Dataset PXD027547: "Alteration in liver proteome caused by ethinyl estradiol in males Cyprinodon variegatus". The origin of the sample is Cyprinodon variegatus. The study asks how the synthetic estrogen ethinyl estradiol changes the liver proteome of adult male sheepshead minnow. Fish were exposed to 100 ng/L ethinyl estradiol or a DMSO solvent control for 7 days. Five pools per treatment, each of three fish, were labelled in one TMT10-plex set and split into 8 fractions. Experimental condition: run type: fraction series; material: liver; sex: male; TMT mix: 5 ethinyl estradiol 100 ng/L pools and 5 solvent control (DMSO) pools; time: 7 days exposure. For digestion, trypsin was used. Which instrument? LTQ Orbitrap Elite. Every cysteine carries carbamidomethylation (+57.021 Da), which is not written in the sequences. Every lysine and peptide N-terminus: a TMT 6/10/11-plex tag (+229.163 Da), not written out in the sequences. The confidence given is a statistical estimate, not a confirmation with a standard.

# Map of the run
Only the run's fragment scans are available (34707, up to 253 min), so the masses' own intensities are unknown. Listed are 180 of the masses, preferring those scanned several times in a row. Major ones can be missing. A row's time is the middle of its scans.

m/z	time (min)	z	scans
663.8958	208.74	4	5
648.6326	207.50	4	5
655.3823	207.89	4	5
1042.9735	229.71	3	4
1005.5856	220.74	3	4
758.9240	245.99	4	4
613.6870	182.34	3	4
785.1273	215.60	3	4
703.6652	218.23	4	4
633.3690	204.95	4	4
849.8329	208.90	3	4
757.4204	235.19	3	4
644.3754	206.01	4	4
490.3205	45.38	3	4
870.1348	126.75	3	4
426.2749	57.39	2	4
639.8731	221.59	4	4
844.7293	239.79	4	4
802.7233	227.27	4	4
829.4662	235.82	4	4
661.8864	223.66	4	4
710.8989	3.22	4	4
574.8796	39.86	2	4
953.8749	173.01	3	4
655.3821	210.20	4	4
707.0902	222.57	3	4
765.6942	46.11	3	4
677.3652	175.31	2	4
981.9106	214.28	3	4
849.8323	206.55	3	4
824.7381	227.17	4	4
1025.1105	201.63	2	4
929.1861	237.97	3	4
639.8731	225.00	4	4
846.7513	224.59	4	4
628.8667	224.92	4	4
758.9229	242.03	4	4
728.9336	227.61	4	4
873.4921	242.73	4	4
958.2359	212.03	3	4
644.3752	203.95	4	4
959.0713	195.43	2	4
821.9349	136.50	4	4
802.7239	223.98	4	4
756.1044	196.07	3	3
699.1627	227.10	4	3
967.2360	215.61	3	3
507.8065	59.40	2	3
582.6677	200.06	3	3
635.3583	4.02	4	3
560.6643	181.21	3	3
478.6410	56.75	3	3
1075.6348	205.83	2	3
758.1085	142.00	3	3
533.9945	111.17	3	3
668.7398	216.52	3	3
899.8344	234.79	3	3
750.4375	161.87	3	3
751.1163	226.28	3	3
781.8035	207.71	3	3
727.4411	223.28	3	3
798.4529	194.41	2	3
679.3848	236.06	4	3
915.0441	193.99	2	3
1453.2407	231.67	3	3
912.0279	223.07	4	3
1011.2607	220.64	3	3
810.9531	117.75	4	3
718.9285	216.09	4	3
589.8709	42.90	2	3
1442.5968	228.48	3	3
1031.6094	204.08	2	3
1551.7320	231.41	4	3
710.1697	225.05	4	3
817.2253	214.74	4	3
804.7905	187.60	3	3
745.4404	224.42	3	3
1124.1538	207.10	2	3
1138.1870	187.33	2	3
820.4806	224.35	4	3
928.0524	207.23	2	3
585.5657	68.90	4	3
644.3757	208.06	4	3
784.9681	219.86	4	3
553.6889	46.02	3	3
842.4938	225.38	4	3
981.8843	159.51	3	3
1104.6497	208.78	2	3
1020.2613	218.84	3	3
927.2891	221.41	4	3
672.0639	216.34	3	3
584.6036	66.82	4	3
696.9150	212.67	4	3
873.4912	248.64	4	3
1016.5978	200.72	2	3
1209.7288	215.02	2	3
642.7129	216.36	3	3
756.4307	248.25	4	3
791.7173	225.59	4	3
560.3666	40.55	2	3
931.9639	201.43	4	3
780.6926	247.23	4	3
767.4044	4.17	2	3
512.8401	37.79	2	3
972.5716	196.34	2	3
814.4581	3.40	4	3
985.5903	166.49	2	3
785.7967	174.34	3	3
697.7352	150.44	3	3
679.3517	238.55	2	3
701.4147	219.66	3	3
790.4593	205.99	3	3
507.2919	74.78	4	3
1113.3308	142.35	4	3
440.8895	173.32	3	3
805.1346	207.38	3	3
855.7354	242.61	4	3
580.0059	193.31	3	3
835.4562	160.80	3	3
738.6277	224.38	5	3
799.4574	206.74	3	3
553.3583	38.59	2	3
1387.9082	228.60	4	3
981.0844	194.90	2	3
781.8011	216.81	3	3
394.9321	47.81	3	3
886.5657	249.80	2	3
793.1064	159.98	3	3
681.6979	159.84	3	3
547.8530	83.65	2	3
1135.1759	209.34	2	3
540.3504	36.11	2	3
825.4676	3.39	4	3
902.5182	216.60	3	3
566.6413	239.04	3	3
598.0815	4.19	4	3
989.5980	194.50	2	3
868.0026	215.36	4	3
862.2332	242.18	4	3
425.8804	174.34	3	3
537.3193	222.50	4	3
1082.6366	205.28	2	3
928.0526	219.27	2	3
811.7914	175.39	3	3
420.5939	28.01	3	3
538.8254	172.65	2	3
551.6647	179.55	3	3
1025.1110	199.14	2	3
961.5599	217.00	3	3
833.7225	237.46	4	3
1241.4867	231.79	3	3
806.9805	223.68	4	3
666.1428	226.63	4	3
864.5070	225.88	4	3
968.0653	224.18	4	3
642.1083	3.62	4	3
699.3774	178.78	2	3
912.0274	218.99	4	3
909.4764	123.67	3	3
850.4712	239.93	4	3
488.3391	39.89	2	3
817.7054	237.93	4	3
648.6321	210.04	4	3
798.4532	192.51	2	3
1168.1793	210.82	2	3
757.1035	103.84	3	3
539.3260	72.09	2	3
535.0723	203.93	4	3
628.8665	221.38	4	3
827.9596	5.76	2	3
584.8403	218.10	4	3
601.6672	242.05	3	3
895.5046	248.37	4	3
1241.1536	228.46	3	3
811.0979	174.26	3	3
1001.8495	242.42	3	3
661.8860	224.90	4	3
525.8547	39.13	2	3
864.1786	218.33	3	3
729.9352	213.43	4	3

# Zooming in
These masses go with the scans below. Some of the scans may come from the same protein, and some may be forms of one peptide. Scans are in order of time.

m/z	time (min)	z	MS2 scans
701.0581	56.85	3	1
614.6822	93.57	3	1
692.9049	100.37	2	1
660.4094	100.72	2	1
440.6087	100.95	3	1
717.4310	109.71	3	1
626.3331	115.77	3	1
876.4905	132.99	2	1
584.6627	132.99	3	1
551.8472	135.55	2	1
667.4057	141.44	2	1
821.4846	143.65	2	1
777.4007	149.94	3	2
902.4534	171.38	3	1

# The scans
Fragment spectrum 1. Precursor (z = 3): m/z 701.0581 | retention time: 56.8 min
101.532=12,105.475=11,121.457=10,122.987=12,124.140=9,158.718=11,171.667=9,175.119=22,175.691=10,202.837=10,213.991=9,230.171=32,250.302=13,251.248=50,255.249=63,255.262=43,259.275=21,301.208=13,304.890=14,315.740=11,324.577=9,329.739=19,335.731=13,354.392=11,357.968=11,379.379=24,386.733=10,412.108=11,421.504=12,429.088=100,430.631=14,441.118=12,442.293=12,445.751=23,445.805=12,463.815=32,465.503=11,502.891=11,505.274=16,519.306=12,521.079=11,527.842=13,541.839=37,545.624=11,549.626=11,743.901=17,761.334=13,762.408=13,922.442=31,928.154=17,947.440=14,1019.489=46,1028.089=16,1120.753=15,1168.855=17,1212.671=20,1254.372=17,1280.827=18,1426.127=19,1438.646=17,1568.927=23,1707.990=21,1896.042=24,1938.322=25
Assignments: y1 +R at 175.119; y5 at 505.274; y8 +GVT at 762.408; y9 +C at 922.442; y10 +P at 1019.489; b1 +A at 301.208; b2++ +K at 329.739; b5++ +PAG at 442.293; b7++ +AQ at 541.839; tag ion at 230.171
Potential peptides:
1. AKPAGAQPCGVTSATAR - 99%

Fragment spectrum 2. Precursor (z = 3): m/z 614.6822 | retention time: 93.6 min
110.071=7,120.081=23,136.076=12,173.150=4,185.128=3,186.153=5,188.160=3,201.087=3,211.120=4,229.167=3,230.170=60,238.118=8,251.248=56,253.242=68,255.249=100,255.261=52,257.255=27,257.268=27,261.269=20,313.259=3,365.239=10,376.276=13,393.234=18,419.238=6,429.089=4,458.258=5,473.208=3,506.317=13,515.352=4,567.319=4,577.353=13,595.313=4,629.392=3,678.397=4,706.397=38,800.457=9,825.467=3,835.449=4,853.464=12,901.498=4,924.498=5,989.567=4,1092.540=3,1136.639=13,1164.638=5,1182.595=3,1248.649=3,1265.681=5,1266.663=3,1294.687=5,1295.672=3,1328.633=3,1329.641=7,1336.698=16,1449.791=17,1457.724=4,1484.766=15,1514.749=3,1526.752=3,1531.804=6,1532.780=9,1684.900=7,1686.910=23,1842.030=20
Assignments: y1 +K at 376.276; y7 at 989.567; y8 +F at 1136.639; y9 +E at 1265.681; y11 +LA at 1449.791; b1 +Y at 393.234; b2 +L at 506.317; b3 +A at 577.353; b4 +E at 706.397; b5 +F at 853.464; b6 +A at 924.498; y2-NH3 at 515.352; y3-NH3 at 629.392; y5-NH3 at 800.457; y6-NH3 at 901.498; y9-NH3 at 1248.649; b5-H2O at 835.449; a1 at 365.239; a4 at 678.397; a5 at 825.467; prec at 1842.030; F immonium at 120.081; Y immonium at 136.076; tag ion at 230.170
Potential peptides:
1. YLAEFATGNNRK - 99%

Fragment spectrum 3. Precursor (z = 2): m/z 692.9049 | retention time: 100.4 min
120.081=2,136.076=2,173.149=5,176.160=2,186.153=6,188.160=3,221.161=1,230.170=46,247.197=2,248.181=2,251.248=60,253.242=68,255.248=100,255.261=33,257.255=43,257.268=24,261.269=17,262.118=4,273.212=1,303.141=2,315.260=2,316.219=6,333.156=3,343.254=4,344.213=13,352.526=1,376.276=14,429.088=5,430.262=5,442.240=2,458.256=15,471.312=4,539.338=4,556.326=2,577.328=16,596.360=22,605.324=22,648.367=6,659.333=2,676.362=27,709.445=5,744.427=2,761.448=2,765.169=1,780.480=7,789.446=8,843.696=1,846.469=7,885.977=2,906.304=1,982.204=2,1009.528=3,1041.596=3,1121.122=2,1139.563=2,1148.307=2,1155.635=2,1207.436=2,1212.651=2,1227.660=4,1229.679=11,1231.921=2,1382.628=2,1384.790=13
Assignments: y1 +K at 376.276; y2 +Y at 539.338; y3 +G at 596.360; y4 +L at 709.445; y5 +A at 780.480; y7 +NF at 1041.596; b1 +N at 344.213; b2 +N at 458.256; b3 +F at 605.324; b4 +A at 676.362; b5 +L at 789.446; b6 +G at 846.469; b7 +Y at 1009.528; b4-NH3 at 659.333; a1 at 316.219; a2 at 430.262; a3 at 577.328; a4 at 648.367; a5 at 761.448; internal NFA at 333.156; F immonium at 120.081; Y immonium at 136.076; tag ion at 230.170
Potential peptides:
1. NNFALGYK - 99%

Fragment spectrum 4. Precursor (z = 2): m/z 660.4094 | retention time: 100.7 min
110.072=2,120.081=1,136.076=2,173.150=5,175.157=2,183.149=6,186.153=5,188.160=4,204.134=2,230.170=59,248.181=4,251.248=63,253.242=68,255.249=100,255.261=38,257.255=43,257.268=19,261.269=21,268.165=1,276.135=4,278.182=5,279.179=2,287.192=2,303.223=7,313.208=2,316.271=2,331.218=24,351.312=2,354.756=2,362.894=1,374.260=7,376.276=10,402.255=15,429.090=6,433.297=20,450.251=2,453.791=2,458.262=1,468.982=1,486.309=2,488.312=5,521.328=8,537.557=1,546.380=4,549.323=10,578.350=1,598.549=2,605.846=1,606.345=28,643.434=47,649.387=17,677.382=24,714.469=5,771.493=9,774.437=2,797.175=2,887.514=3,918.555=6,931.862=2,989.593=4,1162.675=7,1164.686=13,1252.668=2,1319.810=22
Assignments: y1 +K at 376.276; y2 +G at 433.297; y3 +I at 546.380; y4 +P at 643.434; y5 +A at 714.469; y6 +G at 771.493; y7 +F at 918.555; y8 +A at 989.593; b1 +T at 331.218; b2 +A at 402.255; b3 +F at 549.323; b4 +G at 606.345; b5 +A at 677.382; b6 +P at 774.437; b7 +I at 887.514; a1 at 303.223; a2 at 374.260; a3 at 521.328; a4 at 578.350; a5 at 649.387; prec at 1319.810; internal PIG at 268.165; internal AFG at 276.135; F immonium at 120.081; tag ion at 230.170
Potential peptides:
1. TAFGAPIGK - 99%

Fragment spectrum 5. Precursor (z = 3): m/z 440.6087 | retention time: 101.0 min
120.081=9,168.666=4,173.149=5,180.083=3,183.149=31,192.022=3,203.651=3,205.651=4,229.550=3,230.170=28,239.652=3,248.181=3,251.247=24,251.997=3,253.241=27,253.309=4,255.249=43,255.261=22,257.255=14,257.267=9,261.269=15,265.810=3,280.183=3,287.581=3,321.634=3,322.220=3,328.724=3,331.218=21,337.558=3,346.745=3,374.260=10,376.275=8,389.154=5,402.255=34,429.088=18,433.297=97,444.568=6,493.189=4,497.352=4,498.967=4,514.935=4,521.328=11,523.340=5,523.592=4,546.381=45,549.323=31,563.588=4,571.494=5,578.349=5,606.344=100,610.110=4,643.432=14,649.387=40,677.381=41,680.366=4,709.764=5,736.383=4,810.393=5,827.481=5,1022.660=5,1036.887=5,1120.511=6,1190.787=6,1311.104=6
Same neutral mass as scan 4, in a different charge state and at about the same time. Recurring here: that scan's b2, b3, b4, b5, y1, y2, y3 and y4.
Assignments: y1 +K at 376.275; y2 +G at 433.297; y3 +I at 546.381; y4 +P at 643.432; y4++ at 322.220; b1 +T at 331.218; b2 +A at 402.255; b3 +F at 549.323; b4 +G at 606.344; b5 +A at 677.381; a2 at 374.260; a3 at 521.328; a4 at 578.349; a5 at 649.387; F immonium at 120.081; tag ion at 230.170
Potential peptides:
1. TAFGAPIGK - 99%

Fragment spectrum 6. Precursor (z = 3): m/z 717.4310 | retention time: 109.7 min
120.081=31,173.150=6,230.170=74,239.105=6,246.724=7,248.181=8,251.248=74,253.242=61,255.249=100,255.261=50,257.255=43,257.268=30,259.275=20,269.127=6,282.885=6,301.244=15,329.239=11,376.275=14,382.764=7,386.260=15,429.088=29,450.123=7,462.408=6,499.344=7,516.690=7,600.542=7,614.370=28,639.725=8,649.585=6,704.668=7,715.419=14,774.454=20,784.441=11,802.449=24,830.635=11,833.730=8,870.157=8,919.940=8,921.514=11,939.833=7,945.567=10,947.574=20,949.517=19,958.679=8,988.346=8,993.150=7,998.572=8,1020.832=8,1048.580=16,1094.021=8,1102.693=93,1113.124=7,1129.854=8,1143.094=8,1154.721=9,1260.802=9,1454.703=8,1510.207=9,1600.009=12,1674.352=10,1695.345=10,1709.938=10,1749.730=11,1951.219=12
Assignments: y1 +K at 376.275; y6 at 1102.693; b1 +V at 329.239; b2 +G at 386.260; b3 +L at 499.344; b4 +D at 614.370; b5 +T at 715.419; b6 +S at 802.449; b7 +F at 949.517; b8 +V at 1048.580; b6-H2O at 784.441; a1 at 301.244; a6 at 774.454; F immonium at 120.081; tag ion at 230.170
Potential peptides:
1. VGLDTSFVPNTGKK - 99%

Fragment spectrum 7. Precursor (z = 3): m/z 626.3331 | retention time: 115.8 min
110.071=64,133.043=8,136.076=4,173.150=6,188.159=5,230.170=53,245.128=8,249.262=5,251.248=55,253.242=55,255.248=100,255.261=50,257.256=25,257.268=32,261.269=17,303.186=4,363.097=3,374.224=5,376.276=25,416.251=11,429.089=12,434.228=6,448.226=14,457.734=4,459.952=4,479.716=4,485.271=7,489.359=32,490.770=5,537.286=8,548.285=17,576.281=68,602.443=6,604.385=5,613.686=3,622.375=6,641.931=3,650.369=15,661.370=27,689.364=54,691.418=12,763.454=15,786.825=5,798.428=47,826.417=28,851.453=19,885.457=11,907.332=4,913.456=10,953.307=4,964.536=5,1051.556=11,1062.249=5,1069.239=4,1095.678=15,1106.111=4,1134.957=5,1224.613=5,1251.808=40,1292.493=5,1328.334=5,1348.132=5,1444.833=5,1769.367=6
Assignments: y1 +K at 376.276; y2 +L at 489.359; y3 +D at 604.385; y4 +S at 691.418; y5 +C at 851.453; y6 +I at 964.536; y7 +S at 1051.556; b1 +W at 416.251; b2 +C at 576.281; b3 +L at 689.364; b4 +H at 826.417; b5 +S at 913.456; b5-H2O++ at 448.226; a2 at 548.285; a3 at 661.370; a4 at 798.428; a5 at 885.457; internal CSD at 363.097; H immonium at 110.071; C(cam) immonium at 133.043; tag ion at 230.170
Potential peptides:
1. WCLHSICSDLK - 99%

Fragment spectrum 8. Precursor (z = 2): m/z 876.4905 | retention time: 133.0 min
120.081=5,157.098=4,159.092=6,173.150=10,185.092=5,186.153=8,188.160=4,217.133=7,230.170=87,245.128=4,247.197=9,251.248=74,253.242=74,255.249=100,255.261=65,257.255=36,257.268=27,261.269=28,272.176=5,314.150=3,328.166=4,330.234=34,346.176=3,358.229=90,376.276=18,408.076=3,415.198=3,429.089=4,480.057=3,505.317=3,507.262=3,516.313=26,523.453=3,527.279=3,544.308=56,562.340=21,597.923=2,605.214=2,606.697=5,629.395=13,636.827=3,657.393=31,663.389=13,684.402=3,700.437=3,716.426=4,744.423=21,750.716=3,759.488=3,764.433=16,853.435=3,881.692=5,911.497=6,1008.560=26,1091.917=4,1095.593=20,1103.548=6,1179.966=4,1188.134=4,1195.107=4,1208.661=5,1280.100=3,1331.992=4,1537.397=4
Assignments: y1 +K at 376.276; y2 +E at 505.317; y3 +G at 562.340; y4 +T at 663.389; y5 +T at 764.433; y6 +F at 911.497; y7 +P at 1008.560; y8 +S at 1095.593; y9 +I at 1208.661; b1 +Q at 358.229; b2 +W at 544.308; b3 +I at 657.393; b4 +S at 744.423; b2-NH3 at 527.279; a1 at 330.234; a2 at 516.313; a3 at 629.395; a4 at 716.426; internal PFT-H2O at 328.166; internal PFT at 346.176; F immonium at 120.081; W immonium at 159.092; tag ion at 230.170
Potential peptides:
1. QWISPFTTGEK - 99%

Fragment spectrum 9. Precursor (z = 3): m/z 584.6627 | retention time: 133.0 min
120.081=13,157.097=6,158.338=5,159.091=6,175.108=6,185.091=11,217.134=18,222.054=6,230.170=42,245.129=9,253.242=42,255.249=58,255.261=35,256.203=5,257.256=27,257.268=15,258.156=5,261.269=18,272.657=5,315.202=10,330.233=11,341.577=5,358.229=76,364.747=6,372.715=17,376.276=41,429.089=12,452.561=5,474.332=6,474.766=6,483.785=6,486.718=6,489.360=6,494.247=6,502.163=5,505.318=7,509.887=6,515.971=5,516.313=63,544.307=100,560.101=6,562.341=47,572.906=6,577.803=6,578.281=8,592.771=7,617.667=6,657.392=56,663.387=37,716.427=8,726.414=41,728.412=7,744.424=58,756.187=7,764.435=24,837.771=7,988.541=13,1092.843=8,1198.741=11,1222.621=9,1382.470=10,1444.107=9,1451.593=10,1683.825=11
The same neutral mass as scan 8, at another charge and at about the same time. The peaks in common include scan 8's b2, b3, b4, y1, y2, y3, y4 and y5.
Assignments: y1 +K at 376.276; y2 +E at 505.318; y3 +G at 562.341; y4 +T at 663.387; y5 +T at 764.435; b1 +Q at 358.229; b2 +W at 544.307; b3 +I at 657.392; b4 +S at 744.424; b6 +PF at 988.541; b4-H2O at 726.414; a1 at 330.233; a2 at 516.313; a4 at 716.427; internal SP-CO at 157.097; internal SP at 185.091; internal PF-CO at 217.134; internal PF at 245.129; F immonium at 120.081; W immonium at 159.091; tag ion at 230.170
Potential peptides:
1. QWISPFTTGEK - 99%

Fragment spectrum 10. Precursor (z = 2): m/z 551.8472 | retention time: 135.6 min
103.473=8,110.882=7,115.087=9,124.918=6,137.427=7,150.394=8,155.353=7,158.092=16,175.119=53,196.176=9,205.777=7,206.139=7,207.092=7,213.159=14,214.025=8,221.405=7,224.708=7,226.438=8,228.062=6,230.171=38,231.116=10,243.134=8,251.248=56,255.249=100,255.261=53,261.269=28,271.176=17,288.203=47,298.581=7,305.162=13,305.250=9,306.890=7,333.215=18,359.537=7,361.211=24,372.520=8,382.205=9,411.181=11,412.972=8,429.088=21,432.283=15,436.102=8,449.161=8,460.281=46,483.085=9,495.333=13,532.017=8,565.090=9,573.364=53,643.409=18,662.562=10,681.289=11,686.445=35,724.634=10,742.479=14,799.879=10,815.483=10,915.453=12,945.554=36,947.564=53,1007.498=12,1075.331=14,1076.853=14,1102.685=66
Assignments: y1 +R at 175.119; y2 +L at 288.203; y5 +LLE at 643.409; y6 +V at 742.479; b1 +M at 361.211; b2 +V at 460.281; b3 +L at 573.364; b4 +L at 686.445; b5 +E at 815.483; y1-NH3 at 158.092; y2-NH3 at 271.176; a1 at 333.215; a2 at 432.283; prec at 1102.685; tag ion at 230.171
Potential peptides:
1. MVLLELR - 98%

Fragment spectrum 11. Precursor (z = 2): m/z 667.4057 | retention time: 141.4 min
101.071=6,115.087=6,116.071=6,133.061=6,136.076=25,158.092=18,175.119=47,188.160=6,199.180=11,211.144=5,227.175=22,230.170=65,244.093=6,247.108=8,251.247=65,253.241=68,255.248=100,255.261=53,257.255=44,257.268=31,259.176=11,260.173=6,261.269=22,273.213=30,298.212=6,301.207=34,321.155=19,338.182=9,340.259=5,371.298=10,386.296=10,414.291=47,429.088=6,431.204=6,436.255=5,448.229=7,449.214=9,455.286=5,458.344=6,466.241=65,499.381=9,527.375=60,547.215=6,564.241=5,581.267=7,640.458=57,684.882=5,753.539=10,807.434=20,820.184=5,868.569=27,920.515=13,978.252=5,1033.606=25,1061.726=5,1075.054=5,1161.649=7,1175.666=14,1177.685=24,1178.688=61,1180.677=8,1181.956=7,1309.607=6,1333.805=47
Assignments: y1 +R at 175.119; y2 +Y at 338.182; y3 +Q at 466.241; y4 +D at 581.267; y6 +LL at 807.434; y7 +L at 920.515; y8 +L at 1033.606; b1 +A at 301.207; b2 +L at 414.291; b3 +L at 527.375; b4 +L at 640.458; b5 +L at 753.539; b6 +D at 868.569; y1-NH3 at 158.092; y2-NH3 at 321.155; y3-H2O at 448.229; y3-NH3 at 449.214; y4-NH3 at 564.241; a1 at 273.213; a2 at 386.296; a3 at 499.381; prec at 1333.805; internal LL-CO at 199.180; internal LL at 227.175; internal DQ at 244.093; internal LLL at 340.259; internal LLLD at 455.286; Q immonium at 101.071; Y immonium at 136.076; tag ion at 230.170
Potential peptides:
1. ALLLLDQYR - 99%

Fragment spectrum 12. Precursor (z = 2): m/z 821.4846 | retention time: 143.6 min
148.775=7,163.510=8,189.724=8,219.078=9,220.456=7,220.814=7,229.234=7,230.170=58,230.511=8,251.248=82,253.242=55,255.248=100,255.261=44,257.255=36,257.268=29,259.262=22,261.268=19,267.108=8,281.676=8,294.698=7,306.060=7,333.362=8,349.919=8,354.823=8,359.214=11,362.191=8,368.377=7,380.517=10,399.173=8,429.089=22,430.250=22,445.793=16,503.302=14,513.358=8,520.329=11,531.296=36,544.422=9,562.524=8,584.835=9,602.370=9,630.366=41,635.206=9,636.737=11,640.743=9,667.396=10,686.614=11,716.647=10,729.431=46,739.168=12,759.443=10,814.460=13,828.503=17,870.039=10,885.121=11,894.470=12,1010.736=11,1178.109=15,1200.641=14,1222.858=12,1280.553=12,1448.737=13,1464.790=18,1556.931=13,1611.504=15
Assignments: y3 +GSK at 520.329; y4 +F at 667.396; y5 +F at 814.460; b1 +E at 359.214; b2 +A at 430.250; b3 +T at 531.296; b4 +V at 630.366; b5 +V at 729.431; b6 +V at 828.503; a3 at 503.302; a4 at 602.370; tag ion at 230.170
Potential peptides:
1. EATVVVFFGSK - 99%

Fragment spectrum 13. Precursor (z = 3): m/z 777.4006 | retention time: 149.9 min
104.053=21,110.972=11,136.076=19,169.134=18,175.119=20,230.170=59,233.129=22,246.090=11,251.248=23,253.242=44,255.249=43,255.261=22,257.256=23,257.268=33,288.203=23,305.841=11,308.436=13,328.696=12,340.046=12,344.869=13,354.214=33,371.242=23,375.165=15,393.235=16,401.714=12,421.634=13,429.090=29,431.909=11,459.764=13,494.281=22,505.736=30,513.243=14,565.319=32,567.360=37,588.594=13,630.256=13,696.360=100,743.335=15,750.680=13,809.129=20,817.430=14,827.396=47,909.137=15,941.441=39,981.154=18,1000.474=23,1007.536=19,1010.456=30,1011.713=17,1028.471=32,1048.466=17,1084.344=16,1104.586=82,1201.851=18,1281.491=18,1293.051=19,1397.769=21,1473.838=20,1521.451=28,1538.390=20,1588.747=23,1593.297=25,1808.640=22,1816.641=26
Assignments: y1 +R at 175.119; y3 +PV at 371.242; y5 +PV at 567.360; y8 +YNY at 1007.536; y9 +P at 1104.586; b1 +Y at 393.235; b2 +T at 494.281; b3 +A at 565.319; b4 +M at 696.360; b5 +M at 827.396; b6 +N at 941.441; b7 +S at 1028.471; y3-NH3 at 354.214; b7-H2O at 1010.456; a7 at 1000.474; internal PYN at 375.165; M immonium at 104.053; Y immonium at 136.076; tag ion at 230.170
Potential peptides:
1. YTAMMNSVVPYNYPVPVR - 99%

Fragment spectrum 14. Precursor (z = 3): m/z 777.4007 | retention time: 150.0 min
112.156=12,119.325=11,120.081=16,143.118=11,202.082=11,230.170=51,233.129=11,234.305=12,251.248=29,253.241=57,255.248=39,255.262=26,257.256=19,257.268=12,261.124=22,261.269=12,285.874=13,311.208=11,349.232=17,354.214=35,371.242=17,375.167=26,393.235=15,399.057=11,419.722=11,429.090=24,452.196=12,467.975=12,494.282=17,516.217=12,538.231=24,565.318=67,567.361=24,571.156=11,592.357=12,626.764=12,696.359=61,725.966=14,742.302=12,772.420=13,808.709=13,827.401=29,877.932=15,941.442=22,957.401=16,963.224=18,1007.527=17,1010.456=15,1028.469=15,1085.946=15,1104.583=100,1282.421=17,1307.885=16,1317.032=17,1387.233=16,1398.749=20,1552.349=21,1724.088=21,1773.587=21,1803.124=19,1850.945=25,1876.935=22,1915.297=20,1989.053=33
The same precursor as scan 13 and at about the same time. Recurring here: scan 13's b4, b5, b6, b7, y3, y5, y8 and y9.
Assignments: y3 +PVR at 371.242; y5 +PV at 567.361; y8 +YNY at 1007.527; y9 +P at 1104.583; b1 +Y at 393.235; b2 +T at 494.282; b3 +A at 565.318; b4 +M at 696.359; b5 +M at 827.401; b6 +N at 941.442; b7 +S at 1028.469; y3-NH3 at 354.214; b7-H2O at 1010.456; internal PYN at 375.167; internal PYNY at 538.231; tag ion at 230.170
Potential peptides:
1. YTAMMNSVVPYNYPVPVR - 99%

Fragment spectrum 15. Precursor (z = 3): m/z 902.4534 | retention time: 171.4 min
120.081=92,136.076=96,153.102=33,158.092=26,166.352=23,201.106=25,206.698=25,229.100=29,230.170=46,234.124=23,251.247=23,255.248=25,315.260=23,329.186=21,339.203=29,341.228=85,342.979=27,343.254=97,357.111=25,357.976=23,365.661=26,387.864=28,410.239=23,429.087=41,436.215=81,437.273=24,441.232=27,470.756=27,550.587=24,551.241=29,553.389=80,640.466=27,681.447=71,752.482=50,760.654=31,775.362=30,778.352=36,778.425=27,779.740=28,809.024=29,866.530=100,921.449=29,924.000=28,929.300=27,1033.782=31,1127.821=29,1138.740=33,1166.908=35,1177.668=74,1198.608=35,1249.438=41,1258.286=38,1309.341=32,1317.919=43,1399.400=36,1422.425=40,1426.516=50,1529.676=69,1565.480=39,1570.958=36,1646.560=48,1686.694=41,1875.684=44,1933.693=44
Assignments: y4 at 436.215; y5 +D at 551.241; y14 at 1529.676; b1 +L at 343.254; b3 +PL at 553.389; b4 +Q at 681.447; b5 +A at 752.482; b6 +N at 866.530; y1-NH3 at 158.092; y7-NH3 at 775.362; y8-H2O at 921.449; a1 at 315.260; internal PLQ at 339.203; internal PLQA at 410.239; F immonium at 120.081; Y immonium at 136.076; tag ion at 230.170
Potential peptides:
1. LPLQANFYPMTSSSFLQDSSSR - 90%

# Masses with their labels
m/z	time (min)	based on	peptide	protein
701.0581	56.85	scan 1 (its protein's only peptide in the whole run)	AKPAGAQPCGVTSATAR	Nuclear pore complex protein Nup153 (A0A3Q2EGJ3) (rests on one peptide)
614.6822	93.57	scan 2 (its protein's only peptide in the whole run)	YLAEFATGNNRK	14-3-3 protein epsilon (A0A3Q2CZL3) (rests on one peptide)
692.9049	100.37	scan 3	NNFALGYK	Non-selective voltage-gated ion channel VDAC3 (A0A3Q2DST4)
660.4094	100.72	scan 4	TAFGAPIGK	Short-chain specific acyl-CoA dehydrogenase, mitochondrial (A0A3Q2CNT5)
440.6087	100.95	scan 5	TAFGAPIGK	Short-chain specific acyl-CoA dehydrogenase, mitochondrial (A0A3Q2CNT5)
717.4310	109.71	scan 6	VGLDTSFVPNTGKK	Non-selective voltage-gated ion channel VDAC3 (A0A3Q2DST4)
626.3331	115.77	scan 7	WCLHSICSDLK	Group XIIB secretory phospholipase A2-like protein (A0A3Q2CL93)
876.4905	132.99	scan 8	QWISPFTTGEK	Short-chain specific acyl-CoA dehydrogenase, mitochondrial (A0A3Q2CNT5)
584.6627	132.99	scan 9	QWISPFTTGEK	Short-chain specific acyl-CoA dehydrogenase, mitochondrial (A0A3Q2CNT5)
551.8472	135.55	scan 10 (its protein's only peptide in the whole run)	MVLLELR	Ubiquitin-conjugating enzyme E2 variant 1 (A0A3Q2EGI5) (rests on one peptide)
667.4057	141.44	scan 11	ALLLLDQYR	Alpha-mannosidase (A0A3Q2G7D0)
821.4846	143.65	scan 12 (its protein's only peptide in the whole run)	EATVVVFFGSK	Amine oxidase (A0A3Q2ECD6) (rests on one peptide)
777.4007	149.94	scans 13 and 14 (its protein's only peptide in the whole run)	YTAMMNSVVPYNYPVPVR	NADH dehydrogenase [ubiquinone] 1 alpha subcomplex subunit 3 (A0A3Q2CMM2) (rests on one peptide)
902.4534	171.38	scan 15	LPLQANFYPMTSSSFLQDSSSR	Alpha-mannosidase (A0A3Q2G7D0)

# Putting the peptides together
- Scans 3 and 6: 2 peptides of Non-selective voltage-gated ion channel VDAC3 (A0A3Q2DST4). These scans cover residues 98-111 and 166-173 of its 282 residues.
- Scans 4, 5, 8 and 9: 2 peptides of Short-chain specific acyl-CoA dehydrogenase, mitochondrial (A0A3Q2CNT5). These scans cover residues 137-147 and 297-305 of its 411 residues.
- Scans 11 and 15: 2 peptides of Alpha-mannosidase (A0A3Q2G7D0). These scans cover residues 386-394 and 900-921 of its 1101 residues.